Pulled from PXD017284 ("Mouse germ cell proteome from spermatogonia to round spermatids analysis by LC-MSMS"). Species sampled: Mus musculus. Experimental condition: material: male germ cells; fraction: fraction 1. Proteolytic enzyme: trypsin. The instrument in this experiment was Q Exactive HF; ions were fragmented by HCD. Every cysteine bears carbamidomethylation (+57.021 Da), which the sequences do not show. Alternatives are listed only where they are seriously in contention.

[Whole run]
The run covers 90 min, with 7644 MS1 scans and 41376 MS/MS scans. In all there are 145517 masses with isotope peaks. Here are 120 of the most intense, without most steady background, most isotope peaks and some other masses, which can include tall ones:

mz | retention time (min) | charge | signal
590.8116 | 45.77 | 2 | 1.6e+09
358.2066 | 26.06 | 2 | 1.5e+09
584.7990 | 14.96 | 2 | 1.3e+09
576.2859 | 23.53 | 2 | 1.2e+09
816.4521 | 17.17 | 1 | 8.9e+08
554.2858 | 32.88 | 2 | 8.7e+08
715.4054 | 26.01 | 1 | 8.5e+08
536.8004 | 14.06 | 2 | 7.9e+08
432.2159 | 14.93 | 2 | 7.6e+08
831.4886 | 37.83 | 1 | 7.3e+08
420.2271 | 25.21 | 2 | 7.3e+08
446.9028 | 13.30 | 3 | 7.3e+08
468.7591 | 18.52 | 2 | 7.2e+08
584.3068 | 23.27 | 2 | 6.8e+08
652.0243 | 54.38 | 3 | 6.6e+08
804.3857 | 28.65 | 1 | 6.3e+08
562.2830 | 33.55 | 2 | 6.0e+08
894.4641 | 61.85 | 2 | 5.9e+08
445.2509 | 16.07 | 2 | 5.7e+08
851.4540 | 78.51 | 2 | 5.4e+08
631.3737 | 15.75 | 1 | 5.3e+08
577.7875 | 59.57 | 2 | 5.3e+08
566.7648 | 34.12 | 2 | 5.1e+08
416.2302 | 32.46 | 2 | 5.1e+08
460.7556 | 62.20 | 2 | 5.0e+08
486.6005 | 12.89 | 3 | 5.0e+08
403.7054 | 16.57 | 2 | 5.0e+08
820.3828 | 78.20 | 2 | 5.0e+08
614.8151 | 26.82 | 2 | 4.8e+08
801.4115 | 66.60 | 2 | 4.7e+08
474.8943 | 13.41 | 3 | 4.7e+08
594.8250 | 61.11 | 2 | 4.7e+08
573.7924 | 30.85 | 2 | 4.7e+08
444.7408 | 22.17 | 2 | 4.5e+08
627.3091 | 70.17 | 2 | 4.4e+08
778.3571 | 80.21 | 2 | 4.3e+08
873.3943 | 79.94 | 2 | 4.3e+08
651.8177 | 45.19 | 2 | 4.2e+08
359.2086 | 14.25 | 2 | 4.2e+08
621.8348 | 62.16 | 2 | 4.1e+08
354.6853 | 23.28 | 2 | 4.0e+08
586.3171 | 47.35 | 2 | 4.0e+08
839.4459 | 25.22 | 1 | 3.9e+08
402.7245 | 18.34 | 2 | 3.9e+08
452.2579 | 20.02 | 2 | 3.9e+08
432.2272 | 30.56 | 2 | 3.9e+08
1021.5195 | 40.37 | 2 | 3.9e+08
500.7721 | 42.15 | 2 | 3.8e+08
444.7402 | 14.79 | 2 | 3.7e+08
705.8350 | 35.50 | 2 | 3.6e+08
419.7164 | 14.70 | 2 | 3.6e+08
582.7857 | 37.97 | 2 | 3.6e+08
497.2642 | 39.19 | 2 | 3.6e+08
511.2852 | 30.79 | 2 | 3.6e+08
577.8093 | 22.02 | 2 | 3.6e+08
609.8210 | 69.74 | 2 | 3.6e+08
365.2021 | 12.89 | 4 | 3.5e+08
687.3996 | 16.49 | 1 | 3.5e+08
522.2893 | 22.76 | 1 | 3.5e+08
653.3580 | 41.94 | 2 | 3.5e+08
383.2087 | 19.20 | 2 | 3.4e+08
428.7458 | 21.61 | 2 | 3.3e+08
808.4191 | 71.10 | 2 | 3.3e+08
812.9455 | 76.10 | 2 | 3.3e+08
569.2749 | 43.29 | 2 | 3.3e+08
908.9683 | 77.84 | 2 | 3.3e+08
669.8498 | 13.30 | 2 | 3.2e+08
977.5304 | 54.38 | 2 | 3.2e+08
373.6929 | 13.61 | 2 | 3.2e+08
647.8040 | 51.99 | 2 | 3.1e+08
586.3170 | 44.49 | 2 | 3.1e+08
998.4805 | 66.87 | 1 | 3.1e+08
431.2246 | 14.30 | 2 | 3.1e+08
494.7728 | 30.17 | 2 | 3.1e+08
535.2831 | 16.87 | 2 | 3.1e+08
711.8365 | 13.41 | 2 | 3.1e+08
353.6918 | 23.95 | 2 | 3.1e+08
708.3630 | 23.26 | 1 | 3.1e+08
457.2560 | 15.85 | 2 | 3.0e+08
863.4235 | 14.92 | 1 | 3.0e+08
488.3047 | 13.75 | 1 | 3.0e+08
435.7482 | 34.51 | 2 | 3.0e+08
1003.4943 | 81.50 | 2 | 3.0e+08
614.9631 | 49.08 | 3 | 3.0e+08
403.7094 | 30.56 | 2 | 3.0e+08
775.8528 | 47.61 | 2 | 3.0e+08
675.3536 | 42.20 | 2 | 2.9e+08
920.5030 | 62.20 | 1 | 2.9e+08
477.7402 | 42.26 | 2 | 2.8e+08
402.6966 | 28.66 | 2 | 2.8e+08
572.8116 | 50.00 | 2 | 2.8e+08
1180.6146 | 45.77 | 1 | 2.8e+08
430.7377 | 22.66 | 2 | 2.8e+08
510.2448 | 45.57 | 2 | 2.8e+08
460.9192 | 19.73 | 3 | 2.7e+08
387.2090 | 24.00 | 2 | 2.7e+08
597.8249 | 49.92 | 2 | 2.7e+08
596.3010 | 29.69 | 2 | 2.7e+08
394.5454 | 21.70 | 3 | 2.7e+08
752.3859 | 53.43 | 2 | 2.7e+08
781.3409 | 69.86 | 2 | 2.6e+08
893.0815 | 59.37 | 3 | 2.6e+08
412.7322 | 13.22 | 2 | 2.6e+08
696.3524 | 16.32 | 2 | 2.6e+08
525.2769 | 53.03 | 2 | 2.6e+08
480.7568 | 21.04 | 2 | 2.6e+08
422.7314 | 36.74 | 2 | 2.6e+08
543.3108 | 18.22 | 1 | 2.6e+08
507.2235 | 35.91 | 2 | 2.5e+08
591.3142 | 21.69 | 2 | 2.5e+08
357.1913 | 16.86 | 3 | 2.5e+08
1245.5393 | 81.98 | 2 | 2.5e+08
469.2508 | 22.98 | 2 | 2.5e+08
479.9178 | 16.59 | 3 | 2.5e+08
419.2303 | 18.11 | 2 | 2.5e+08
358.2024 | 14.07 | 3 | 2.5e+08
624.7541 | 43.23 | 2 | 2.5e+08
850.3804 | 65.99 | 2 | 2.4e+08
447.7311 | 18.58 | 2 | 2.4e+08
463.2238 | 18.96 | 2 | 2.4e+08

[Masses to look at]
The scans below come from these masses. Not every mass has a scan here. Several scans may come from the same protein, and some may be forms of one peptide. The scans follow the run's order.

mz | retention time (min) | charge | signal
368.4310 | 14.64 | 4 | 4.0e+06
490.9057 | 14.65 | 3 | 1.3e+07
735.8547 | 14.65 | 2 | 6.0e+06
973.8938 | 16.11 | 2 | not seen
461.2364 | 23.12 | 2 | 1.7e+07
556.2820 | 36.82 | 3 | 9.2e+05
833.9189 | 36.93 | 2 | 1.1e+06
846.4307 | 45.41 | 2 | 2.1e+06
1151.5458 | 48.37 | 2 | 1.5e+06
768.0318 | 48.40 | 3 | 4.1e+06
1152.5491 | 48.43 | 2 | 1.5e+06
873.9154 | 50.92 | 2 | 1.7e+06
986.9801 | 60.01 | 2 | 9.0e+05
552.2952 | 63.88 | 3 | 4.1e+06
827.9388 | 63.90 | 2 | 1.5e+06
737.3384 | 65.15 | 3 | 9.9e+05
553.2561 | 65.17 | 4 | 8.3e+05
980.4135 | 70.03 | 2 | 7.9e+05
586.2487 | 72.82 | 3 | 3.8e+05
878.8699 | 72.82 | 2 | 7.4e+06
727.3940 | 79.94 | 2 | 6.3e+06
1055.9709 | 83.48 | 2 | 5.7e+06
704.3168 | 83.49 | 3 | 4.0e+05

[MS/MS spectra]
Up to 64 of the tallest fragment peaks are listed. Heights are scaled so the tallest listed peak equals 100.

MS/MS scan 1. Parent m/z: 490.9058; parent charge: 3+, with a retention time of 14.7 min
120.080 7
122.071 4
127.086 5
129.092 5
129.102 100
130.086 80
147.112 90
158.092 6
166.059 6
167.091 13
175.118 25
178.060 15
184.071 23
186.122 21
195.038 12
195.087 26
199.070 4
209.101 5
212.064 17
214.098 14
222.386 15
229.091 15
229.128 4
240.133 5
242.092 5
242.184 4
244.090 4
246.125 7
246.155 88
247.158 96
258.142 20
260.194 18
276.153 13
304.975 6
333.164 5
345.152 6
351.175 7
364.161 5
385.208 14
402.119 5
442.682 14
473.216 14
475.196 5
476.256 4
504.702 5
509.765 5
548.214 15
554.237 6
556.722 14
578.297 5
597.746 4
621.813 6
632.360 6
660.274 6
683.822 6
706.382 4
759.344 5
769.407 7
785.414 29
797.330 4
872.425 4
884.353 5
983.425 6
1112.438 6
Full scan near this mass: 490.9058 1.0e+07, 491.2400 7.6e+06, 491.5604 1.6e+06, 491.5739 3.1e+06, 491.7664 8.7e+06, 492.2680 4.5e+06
Identified fragments: 129.102 y1-H2O, 130.086 y1-NH3, 147.112 y1, 212.064 b2-NH3, 229.091 b2, 242.184 y2-H2O, 260.194 y2, 509.765 y8^2+, 548.214 b9-NH3^2+, 556.722 b9^2+, 578.297 y9^2+, 597.746 b10-NH3^2+, 621.813 y10^2+, 983.425 b8, 1112.438 b9
Leading candidate: NNSHMNREEVIK (99%)
From: THUMP domain-containing protein 1 (Thumpd1, Q99J36)

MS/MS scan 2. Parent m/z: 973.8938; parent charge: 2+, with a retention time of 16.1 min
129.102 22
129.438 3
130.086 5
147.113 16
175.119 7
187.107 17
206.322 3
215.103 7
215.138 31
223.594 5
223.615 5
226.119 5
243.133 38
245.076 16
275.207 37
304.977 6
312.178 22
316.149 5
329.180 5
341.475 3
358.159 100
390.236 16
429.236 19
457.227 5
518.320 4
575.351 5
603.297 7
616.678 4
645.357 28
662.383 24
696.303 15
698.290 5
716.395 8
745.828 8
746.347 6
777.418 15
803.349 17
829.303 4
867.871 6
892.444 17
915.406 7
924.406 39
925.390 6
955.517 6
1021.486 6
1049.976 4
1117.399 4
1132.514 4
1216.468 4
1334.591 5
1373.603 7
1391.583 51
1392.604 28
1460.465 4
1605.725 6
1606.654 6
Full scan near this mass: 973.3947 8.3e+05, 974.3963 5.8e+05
Identified fragments: no assignments
Leading candidate: unknown

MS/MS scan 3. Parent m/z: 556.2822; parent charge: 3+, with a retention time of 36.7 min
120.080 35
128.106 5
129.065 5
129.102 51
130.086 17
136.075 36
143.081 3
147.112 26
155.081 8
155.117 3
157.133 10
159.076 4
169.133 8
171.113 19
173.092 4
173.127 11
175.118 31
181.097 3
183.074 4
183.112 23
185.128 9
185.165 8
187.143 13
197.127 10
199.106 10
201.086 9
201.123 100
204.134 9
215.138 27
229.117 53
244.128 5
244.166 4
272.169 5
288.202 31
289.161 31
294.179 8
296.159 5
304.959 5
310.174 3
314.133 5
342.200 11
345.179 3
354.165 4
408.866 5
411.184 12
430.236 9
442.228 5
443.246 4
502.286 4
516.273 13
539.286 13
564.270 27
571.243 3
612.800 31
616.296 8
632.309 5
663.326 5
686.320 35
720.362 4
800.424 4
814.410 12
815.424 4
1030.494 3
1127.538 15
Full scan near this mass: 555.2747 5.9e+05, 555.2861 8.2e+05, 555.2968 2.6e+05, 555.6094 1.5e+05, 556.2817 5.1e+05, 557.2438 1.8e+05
Identified fragments: 175.118 y1, 201.123 a2, 229.117 b2, 289.161 y2, 296.159 internal-TPP, 314.133 internal-PTD, 342.200 b3, 411.184 internal-PPTD, 442.228 internal-PTDK, 443.246 b4, 564.270 y10^2+, 612.800 y11^2+, 663.326 y12^2+, 686.320 y6, 814.410 y7, 1030.494 y9, 1127.538 y10
Leading candidate: DLLTPPTDKPGQDNR (99%)
From: Lysine-specific demethylase 2A (Kdm2a, P59997)

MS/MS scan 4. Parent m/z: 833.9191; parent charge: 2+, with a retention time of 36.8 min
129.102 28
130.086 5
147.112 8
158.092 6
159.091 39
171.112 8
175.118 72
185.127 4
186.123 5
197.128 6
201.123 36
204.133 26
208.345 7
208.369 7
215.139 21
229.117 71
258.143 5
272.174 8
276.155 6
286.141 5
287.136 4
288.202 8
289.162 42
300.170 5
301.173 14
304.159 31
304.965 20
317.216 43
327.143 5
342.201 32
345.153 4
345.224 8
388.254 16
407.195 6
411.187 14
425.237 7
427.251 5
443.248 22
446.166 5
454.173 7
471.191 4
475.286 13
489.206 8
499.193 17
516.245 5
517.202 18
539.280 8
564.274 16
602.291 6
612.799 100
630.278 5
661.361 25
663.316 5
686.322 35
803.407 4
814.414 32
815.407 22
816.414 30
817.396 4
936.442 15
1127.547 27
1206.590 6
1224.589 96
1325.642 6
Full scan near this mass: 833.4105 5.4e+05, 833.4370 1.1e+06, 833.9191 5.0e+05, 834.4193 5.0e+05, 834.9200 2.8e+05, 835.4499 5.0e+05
The same neutral mass as scan 3, in a different charge state and at about the same time. Recurring here: scan 3's b4, y1, y2, y6, y7, y10, y10^2+ and y11^2+.
Identified fragments: 158.092 y1-NH3, 175.118 y1, 197.128 internal-LT-H2O, 201.123 a2, 215.139 internal-LT, 229.117 b2, 289.162 y2, 342.201 b3, 411.187 internal-PPTD, 425.237 b4-H2O, 443.248 b4, 539.280 internal-PPTDK, 564.274 y10^2+, 612.799 y11^2+, 686.322 y6, 814.414 y7, 1127.547 y10, 1206.590 y11-H2O, 1224.589 y11, 1325.642 y12
Leading candidate: DLLTPPTDKPGQDNR (99%)
From: Lysine-specific demethylase 2A (Kdm2a, P59997)

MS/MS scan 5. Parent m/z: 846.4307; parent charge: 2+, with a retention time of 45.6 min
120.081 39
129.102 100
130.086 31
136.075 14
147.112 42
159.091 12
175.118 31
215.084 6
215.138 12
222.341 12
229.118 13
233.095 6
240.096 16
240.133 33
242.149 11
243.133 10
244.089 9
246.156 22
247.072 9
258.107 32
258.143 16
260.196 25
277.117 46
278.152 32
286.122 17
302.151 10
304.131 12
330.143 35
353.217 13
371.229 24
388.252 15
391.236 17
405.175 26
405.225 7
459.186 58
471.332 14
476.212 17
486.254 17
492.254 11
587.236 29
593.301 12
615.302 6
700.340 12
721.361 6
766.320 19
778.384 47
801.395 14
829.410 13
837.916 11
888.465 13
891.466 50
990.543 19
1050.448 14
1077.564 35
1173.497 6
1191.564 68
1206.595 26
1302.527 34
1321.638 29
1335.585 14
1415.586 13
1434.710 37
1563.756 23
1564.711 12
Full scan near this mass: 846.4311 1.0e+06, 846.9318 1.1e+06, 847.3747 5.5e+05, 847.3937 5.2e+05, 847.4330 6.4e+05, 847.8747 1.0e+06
Identified fragments: 136.075 Imm-Y, 175.118 y1, 240.133 b2-H2O, 258.143 b2, 353.217 b3-H2O, 371.229 b3, 486.254 b4, 492.254 y4, 593.301 y5, 615.302 b5, 721.361 y6, 778.384 y7, 801.395 b7, 837.916 prec-NH3^2+, 891.466 y8, 990.543 y9, 1077.564 y10, 1206.595 y11, 1321.638 y12, 1434.710 y13, 1563.756 y14
Leading candidate: KELDESVLGQTGPYR (99%)
From: Mitochondrial import inner membrane translocase subunit TIM44 (Timm44, O35857)

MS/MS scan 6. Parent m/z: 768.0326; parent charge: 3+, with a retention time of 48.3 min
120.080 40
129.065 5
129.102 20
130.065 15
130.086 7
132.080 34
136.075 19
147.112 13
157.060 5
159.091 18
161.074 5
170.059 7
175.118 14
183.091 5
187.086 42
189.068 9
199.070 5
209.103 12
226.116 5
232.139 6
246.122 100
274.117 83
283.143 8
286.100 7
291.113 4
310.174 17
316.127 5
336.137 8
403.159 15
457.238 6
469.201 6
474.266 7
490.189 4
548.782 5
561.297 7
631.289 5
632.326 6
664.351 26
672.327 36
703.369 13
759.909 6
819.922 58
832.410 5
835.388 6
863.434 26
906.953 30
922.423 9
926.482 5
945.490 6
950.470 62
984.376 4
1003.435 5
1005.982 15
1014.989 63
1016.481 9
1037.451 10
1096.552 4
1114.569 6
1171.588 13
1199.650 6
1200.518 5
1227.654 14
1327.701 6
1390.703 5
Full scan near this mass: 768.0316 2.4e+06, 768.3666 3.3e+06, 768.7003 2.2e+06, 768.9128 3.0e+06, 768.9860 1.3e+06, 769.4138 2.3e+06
Identified fragments: 159.091 Imm-W, 175.118 y1, 246.122 a2, 274.117 b2, 316.127 internal-WE, 403.159 b3, 457.238 y4-NH3, 474.266 y4, 490.189 b4, 561.297 y5, 632.326 y6, 664.351 y12^2+, 703.369 y7, 819.922 y15^2+, 832.410 y8, 863.434 y16^2+, 906.953 y17^2+, 945.490 y9, 950.470 y18^2+, 1005.982 y19-H2O^2+, 1014.989 y19^2+, 1171.588 y11, 1327.701 y12
Leading candidate: SWESSSPVDRPELEAASPTTR (99%)
From: Zinc finger C3HC-type protein 1 (Zc3hc1, Q80YV2)

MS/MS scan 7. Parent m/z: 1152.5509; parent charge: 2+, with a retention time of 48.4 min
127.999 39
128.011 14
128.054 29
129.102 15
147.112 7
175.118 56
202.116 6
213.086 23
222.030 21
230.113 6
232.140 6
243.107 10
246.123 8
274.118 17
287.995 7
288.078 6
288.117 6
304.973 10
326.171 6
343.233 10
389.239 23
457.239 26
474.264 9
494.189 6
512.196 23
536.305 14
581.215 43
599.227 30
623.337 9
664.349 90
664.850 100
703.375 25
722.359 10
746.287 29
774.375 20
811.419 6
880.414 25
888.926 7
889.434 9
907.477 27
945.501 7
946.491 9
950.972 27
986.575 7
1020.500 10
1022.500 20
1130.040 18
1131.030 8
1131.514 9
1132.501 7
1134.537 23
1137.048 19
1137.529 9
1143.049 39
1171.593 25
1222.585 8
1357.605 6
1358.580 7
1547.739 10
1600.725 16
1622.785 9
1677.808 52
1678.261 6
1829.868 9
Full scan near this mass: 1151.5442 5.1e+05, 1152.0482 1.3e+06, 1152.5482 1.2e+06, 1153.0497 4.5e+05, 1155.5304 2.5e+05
Identified fragments: 175.118 y1, 230.113 internal-AAS, 246.123 a2, 274.118 b2, 457.239 y4-NH3, 474.264 y4, 664.349 y12^2+, 664.850 y12^2+ iso1, 703.375 y7, 811.419 y15-NH3^2+, 945.501 y9, 1131.514 b10, 1143.049 prec-NH3^2+, 1171.593 y11, 1357.605 b12
Leading candidate: SWESSSPVDRPELEAASPTTR at M+2 (90%)
From: Zinc finger C3HC-type protein 1 (Zc3hc1, Q80YV2)

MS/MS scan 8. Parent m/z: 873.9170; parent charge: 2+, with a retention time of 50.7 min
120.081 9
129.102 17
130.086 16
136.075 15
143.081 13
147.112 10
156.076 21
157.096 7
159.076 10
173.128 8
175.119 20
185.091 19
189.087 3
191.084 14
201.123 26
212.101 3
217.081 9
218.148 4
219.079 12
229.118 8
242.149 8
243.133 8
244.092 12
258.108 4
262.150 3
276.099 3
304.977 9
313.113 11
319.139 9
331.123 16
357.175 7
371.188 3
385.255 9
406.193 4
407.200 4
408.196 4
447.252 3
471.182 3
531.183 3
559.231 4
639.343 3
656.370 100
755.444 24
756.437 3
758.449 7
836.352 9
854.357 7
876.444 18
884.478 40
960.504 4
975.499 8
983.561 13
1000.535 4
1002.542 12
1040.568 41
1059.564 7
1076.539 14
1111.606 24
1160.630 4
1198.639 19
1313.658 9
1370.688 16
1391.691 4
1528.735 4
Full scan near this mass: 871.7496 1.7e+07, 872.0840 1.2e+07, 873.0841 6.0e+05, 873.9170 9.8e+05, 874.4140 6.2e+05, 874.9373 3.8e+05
Identified fragments: 129.102 internal-GV-CO, 157.096 internal-GV, 159.076 internal-GT, 175.119 y1, 185.091 internal-PS, 191.084 a2, 201.123 internal-VE-CO, 219.079 b2, 229.118 internal-VE, 276.099 b3, 331.123 internal-GTGD, 357.175 internal-AGVE, 385.255 y3, 531.183 b6-H2O, 639.343 y6-NH3, 656.370 y6, 755.444 y7, 884.478 y8, 983.561 y9, 1040.568 y10, 1111.606 y11, 1198.639 y12, 1313.658 y13, 1370.688 y14, 1528.735 y16
Leading candidate: SMGTGDSAGVEVPSSPLR (99%)
From: Zinc finger C3HC-type protein 1 (Zc3hc1, Q80YV2)

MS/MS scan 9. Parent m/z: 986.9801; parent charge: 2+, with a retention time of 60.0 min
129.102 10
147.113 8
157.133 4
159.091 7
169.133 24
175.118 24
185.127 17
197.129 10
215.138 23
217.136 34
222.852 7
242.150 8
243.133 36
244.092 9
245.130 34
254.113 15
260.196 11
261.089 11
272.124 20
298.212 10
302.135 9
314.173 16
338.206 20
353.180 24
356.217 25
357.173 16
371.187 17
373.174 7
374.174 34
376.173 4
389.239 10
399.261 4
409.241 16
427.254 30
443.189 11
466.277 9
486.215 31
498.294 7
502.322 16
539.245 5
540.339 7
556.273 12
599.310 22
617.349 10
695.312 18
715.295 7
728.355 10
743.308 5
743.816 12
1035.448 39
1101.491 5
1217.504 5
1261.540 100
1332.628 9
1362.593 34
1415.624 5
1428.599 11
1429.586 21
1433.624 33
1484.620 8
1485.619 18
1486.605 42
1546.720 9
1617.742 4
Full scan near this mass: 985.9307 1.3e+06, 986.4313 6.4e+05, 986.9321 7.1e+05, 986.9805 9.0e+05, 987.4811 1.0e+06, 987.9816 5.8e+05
Identified fragments: 175.118 y1, 215.138 a2, 243.133 b2, 244.092 internal-AGD, 298.212 internal-LLA, 338.206 b3-H2O, 356.217 b3, 399.261 a4, 409.241 b4-H2O, 427.254 b4, 540.339 b5, 695.312 y6, 1035.448 y10, 1261.540 y12, 1362.593 y13, 1415.624 y14-H2O, 1433.624 y14, 1546.720 y15, 1617.742 y16
Leading candidate: ELLALATPEPAGDCSSVSR (99%)
From: Telomere length regulation protein TEL2 homolog (Telo2, Q9DC40)

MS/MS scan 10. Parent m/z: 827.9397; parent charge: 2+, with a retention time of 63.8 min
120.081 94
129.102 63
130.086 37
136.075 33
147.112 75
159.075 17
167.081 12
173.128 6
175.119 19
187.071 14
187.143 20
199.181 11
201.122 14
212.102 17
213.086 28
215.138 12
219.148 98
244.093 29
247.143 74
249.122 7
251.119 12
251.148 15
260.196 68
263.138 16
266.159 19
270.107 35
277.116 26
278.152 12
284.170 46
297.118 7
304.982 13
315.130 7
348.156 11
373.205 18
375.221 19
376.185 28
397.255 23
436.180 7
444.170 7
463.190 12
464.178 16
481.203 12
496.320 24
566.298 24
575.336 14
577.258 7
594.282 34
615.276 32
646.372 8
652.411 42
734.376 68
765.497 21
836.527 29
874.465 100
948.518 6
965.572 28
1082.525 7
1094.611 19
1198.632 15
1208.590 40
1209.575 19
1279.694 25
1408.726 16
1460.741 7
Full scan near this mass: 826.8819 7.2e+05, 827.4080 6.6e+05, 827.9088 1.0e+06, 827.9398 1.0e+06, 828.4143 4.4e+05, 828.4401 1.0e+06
Identified fragments: 120.081 Imm-F, 129.102 y1-H2O, 130.086 y1-NH3, 147.112 y1, 219.148 a2, 244.093 internal-NE, 247.143 b2, 249.122 internal-FE-CO, 251.148 internal-LH, 266.159 y2-H2O, 277.116 internal-FE, 284.170 y2, 297.118 internal-EAN-H2O, 315.130 internal-EAN, 348.156 internal-FEA, 376.185 b3, 397.255 y3, 444.170 internal-EANE, 496.320 y4, 652.411 y6, 765.497 y7, 836.527 y8, 965.572 y9, 1094.611 y10, 1279.694 y12, 1408.726 y13
Leading candidate: VFEANEEALGVVLHK (99%)
From: Mitochondrial import inner membrane translocase subunit TIM44 (Timm44, O35857)

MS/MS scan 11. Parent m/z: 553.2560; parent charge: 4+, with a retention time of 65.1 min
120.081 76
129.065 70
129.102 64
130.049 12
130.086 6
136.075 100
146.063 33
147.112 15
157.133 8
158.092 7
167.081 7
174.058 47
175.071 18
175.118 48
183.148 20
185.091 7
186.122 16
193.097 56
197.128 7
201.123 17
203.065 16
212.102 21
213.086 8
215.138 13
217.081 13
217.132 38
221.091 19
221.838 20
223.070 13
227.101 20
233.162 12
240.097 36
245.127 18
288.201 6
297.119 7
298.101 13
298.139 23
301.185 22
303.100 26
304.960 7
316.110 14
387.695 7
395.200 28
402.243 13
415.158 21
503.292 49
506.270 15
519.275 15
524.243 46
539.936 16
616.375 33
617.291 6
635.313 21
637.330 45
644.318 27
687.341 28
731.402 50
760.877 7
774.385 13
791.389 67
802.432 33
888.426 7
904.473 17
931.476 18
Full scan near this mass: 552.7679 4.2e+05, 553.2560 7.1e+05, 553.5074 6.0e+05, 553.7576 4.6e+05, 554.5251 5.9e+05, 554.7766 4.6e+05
Identified fragments: 120.081 Imm-F, 136.075 Imm-Y, 158.092 y1-NH3, 175.118 y1, 240.097 b2-H2O, 297.119 b3-H2O, 298.101 b3-NH3, 387.695 y6^2+, 395.200 y3, 524.243 y4, 539.936 y13^3+, 617.291 internal-PFKED, 637.330 y5, 687.341 y11^2+, 760.877 y12^2+, 774.385 y6, 888.426 y7
Leading candidate: EQGYDPFKEDLNHLEGYR (99%)
From: Nucleotide triphosphate diphosphatase NUDT15 (Nudt15, Q8BG93)

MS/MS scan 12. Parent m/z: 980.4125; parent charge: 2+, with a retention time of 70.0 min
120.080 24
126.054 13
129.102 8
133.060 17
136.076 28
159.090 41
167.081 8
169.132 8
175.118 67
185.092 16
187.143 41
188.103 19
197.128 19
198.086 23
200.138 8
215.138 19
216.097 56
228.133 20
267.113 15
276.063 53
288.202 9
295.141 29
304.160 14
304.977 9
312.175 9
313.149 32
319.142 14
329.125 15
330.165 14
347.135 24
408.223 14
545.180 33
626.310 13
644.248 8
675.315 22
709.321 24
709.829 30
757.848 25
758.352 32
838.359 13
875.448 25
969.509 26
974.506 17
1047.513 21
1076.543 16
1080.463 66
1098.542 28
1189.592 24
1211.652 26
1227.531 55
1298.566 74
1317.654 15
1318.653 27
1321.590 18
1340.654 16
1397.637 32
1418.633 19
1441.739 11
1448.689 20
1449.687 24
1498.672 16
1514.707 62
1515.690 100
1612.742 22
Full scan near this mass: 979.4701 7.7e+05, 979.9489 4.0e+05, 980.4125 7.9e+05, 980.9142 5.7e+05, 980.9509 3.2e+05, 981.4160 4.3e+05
Identified fragments: 120.080 Imm-F, 136.076 Imm-Y, 159.090 Imm-W, 175.118 y1, 276.063 b2, 304.160 y2, 545.180 b4-H2O, 644.248 b5-H2O, 838.359 y6, 1080.463 y9, 1227.531 y10, 1298.566 y11, 1397.637 y12, 1498.672 y13
Leading candidate: DCWTVAFGNAYNQEER (99%)
From: Dynein axonemal assembly factor 10 (Dnaaf10, Q8BGF3)
Probably co-isolated: NTMYMQNTVSLEEELR (2+), giving 216.097 b2, 288.202 y2, 347.135 b3, 974.506 y8, 1189.592 y10, 1317.654 y11, 1448.689 y12

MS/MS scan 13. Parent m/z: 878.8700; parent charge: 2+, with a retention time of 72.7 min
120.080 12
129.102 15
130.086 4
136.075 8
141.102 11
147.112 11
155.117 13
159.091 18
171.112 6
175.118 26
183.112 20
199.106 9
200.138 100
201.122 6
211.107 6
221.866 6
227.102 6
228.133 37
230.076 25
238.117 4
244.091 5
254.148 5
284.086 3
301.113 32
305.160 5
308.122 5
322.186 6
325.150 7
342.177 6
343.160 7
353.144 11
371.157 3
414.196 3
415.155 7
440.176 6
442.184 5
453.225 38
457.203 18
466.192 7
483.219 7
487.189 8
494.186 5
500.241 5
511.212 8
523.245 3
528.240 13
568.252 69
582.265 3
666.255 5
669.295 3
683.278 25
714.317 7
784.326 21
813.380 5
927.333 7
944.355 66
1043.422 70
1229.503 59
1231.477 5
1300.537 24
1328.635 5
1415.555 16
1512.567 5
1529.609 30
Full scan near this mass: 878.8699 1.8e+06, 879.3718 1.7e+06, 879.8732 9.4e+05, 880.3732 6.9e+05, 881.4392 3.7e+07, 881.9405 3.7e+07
Identified fragments: 120.080 Imm-F, 159.091 Imm-W, 175.118 y1, 200.138 a2, 211.107 b2-NH3, 228.133 b2, 230.076 internal-ND, 301.113 internal-NDA, 305.160 y2-NH3, 322.186 y2, 325.150 b3-NH3, 342.177 b3, 343.160 internal-IND, 414.196 internal-INDA, 440.176 b4-NH3, 453.225 y3, 457.203 b4, 487.189 internal-NDAW, 500.241 a5, 511.212 b5-NH3, 528.240 b5, 568.252 y4, 666.255 y5-NH3, 683.278 y5, 714.317 b6, 784.326 y6, 813.380 b7, 927.333 y7-NH3, 944.355 y7, 1043.422 y8, 1229.503 y9, 1300.537 y10, 1415.555 y11, 1529.609 y12
Leading candidate: NINDAWVCTN(+0.98)DMFR (99%)
From: Nuclear transport factor 2 (Nutf2, P61971)

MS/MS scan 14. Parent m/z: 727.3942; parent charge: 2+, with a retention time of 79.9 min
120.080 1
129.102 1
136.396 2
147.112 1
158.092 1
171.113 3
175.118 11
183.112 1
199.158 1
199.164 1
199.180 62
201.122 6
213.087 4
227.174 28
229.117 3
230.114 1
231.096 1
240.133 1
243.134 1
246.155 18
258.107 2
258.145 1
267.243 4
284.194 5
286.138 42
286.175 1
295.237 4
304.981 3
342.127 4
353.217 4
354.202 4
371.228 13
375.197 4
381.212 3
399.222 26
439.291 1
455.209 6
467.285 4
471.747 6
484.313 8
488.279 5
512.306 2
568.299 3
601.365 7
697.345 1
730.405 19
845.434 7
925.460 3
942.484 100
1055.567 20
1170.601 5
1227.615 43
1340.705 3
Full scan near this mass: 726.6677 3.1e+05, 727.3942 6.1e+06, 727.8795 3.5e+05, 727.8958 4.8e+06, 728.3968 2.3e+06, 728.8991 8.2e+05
Identified fragments: 158.092 y1-NH3, 171.113 internal-LG, 175.118 y1, 199.180 a2, 201.122 internal-DL-CO, 213.087 internal-PD, 227.174 b2, 229.117 internal-DL, 243.134 internal-EL, 246.155 y2, 284.194 b3, 286.138 internal-LGD, 342.127 internal-PDE, 371.228 a4, 375.197 y3, 381.212 b4-H2O, 399.222 b4, 455.209 internal-LPDE, 471.747 y8^2+, 484.313 a5, 488.279 y4, 512.306 b5, 568.299 internal-PDELL, 601.365 y5, 730.405 y6, 845.434 y7, 925.460 y8-NH3, 942.484 y8, 1055.567 y9, 1170.601 y10, 1227.615 y11, 1340.705 y12
Leading candidate: LLGDLPDELLEAR (99%)
From: Telomere length regulation protein TEL2 homolog (Telo2, Q9DC40)

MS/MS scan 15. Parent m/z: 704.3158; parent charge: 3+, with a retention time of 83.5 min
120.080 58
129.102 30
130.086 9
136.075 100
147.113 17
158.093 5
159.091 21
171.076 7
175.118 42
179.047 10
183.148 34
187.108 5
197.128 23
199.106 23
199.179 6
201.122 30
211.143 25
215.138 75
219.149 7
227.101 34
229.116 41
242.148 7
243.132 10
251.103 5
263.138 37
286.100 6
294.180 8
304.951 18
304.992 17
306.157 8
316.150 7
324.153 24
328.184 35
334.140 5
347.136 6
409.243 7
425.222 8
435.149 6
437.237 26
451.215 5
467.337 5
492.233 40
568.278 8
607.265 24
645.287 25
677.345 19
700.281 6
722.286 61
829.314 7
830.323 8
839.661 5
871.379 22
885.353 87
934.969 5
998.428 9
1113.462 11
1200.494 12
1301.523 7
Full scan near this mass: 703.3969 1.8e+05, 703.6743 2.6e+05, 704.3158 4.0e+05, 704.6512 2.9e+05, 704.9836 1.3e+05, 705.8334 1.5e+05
Identified fragments: 136.075 Imm-Y, 158.093 y1-NH3, 159.091 Imm-W, 175.118 y1, 183.148 internal-LP-CO, 199.106 internal-PE-CO, 201.122 internal-DL-CO, 211.143 internal-LP, 215.138 a2, 227.101 internal-PE, 229.116 internal-DL, 243.132 b2, 306.157 y2, 316.150 internal-SDL, 324.153 internal-PEP, 435.149 internal-MTSD, 437.237 internal-LPEP, 451.215 b4-H2O, 492.233 y3, 568.278 internal-PEPLM, 607.265 y4, 645.287 internal-PLMTSD, 722.286 y5, 885.353 y6, 998.428 y7, 1113.462 y8, 1200.494 y9, 1301.523 y10
Leading candidate: ELPEPLMTSDLYDDWMR (99%)
From: SH3 domain-binding protein 1 (Sh3bp1, P55194)

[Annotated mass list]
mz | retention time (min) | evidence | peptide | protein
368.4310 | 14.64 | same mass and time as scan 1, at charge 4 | NNSHMNREEVIK | Thumpd1
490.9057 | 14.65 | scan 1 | NNSHMNREEVIK | Thumpd1
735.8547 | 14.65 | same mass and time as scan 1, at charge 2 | NNSHMNREEVIK | Thumpd1
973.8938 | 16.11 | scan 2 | unknown | -
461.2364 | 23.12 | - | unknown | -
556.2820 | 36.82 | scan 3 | DLLTPPTDKPGQDNR | Kdm2a
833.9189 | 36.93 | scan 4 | DLLTPPTDKPGQDNR | Kdm2a
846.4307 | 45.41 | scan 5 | KELDESVLGQTGPYR | Timm44
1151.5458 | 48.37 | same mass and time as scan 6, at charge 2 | SWESSSPVDRPELEAASPTTR | Zc3hc1
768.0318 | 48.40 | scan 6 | SWESSSPVDRPELEAASPTTR | Zc3hc1
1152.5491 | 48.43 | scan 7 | SWESSSPVDRPELEAASPTTR at M+2 | Zc3hc1
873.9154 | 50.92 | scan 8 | SMGTGDSAGVEVPSSPLR | Zc3hc1
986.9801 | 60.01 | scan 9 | ELLALATPEPAGDCSSVSR | Telo2
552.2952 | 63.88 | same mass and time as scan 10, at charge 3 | VFEANEEALGVVLHK | Timm44
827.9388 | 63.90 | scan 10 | VFEANEEALGVVLHK | Timm44
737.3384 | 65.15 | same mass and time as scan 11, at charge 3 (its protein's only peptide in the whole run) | EQGYDPFKEDLNHLEGYR | Nudt15 (rests on one peptide)
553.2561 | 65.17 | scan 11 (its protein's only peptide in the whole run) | EQGYDPFKEDLNHLEGYR | Nudt15 (rests on one peptide)
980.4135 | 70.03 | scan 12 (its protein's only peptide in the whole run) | DCWTVAFGNAYNQEER | Dnaaf10 (rests on one peptide)
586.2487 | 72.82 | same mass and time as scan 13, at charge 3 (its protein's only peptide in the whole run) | NINDAWVCTN(+0.98)DMFR | Nutf2 (rests on one peptide)
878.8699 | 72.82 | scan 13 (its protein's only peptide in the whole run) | NINDAWVCTN(+0.98)DMFR | Nutf2 (rests on one peptide)
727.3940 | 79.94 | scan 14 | LLGDLPDELLEAR | Telo2
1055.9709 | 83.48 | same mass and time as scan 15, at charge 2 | ELPEPLMTSDLYDDWMR | Sh3bp1
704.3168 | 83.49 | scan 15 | ELPEPLMTSDLYDDWMR | Sh3bp1

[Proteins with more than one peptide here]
- Scans 5 and 10: 2 peptides of Mitochondrial import inner membrane translocase subunit TIM44 (Timm44, O35857). These scans cover residues 188-202 and 223-237 of its 452 residues.
- Scans 6, 7 and 8: 2 peptides of Zinc finger C3HC-type protein 1 (Zc3hc1, Q80YV2). These scans cover residues 353-373 and 380-397 of its 501 residues.
- Scans 9 and 14: 2 peptides of Telomere length regulation protein TEL2 homolog (Telo2, Q9DC40). These scans cover residues 436-454 and 787-799 of its 840 residues.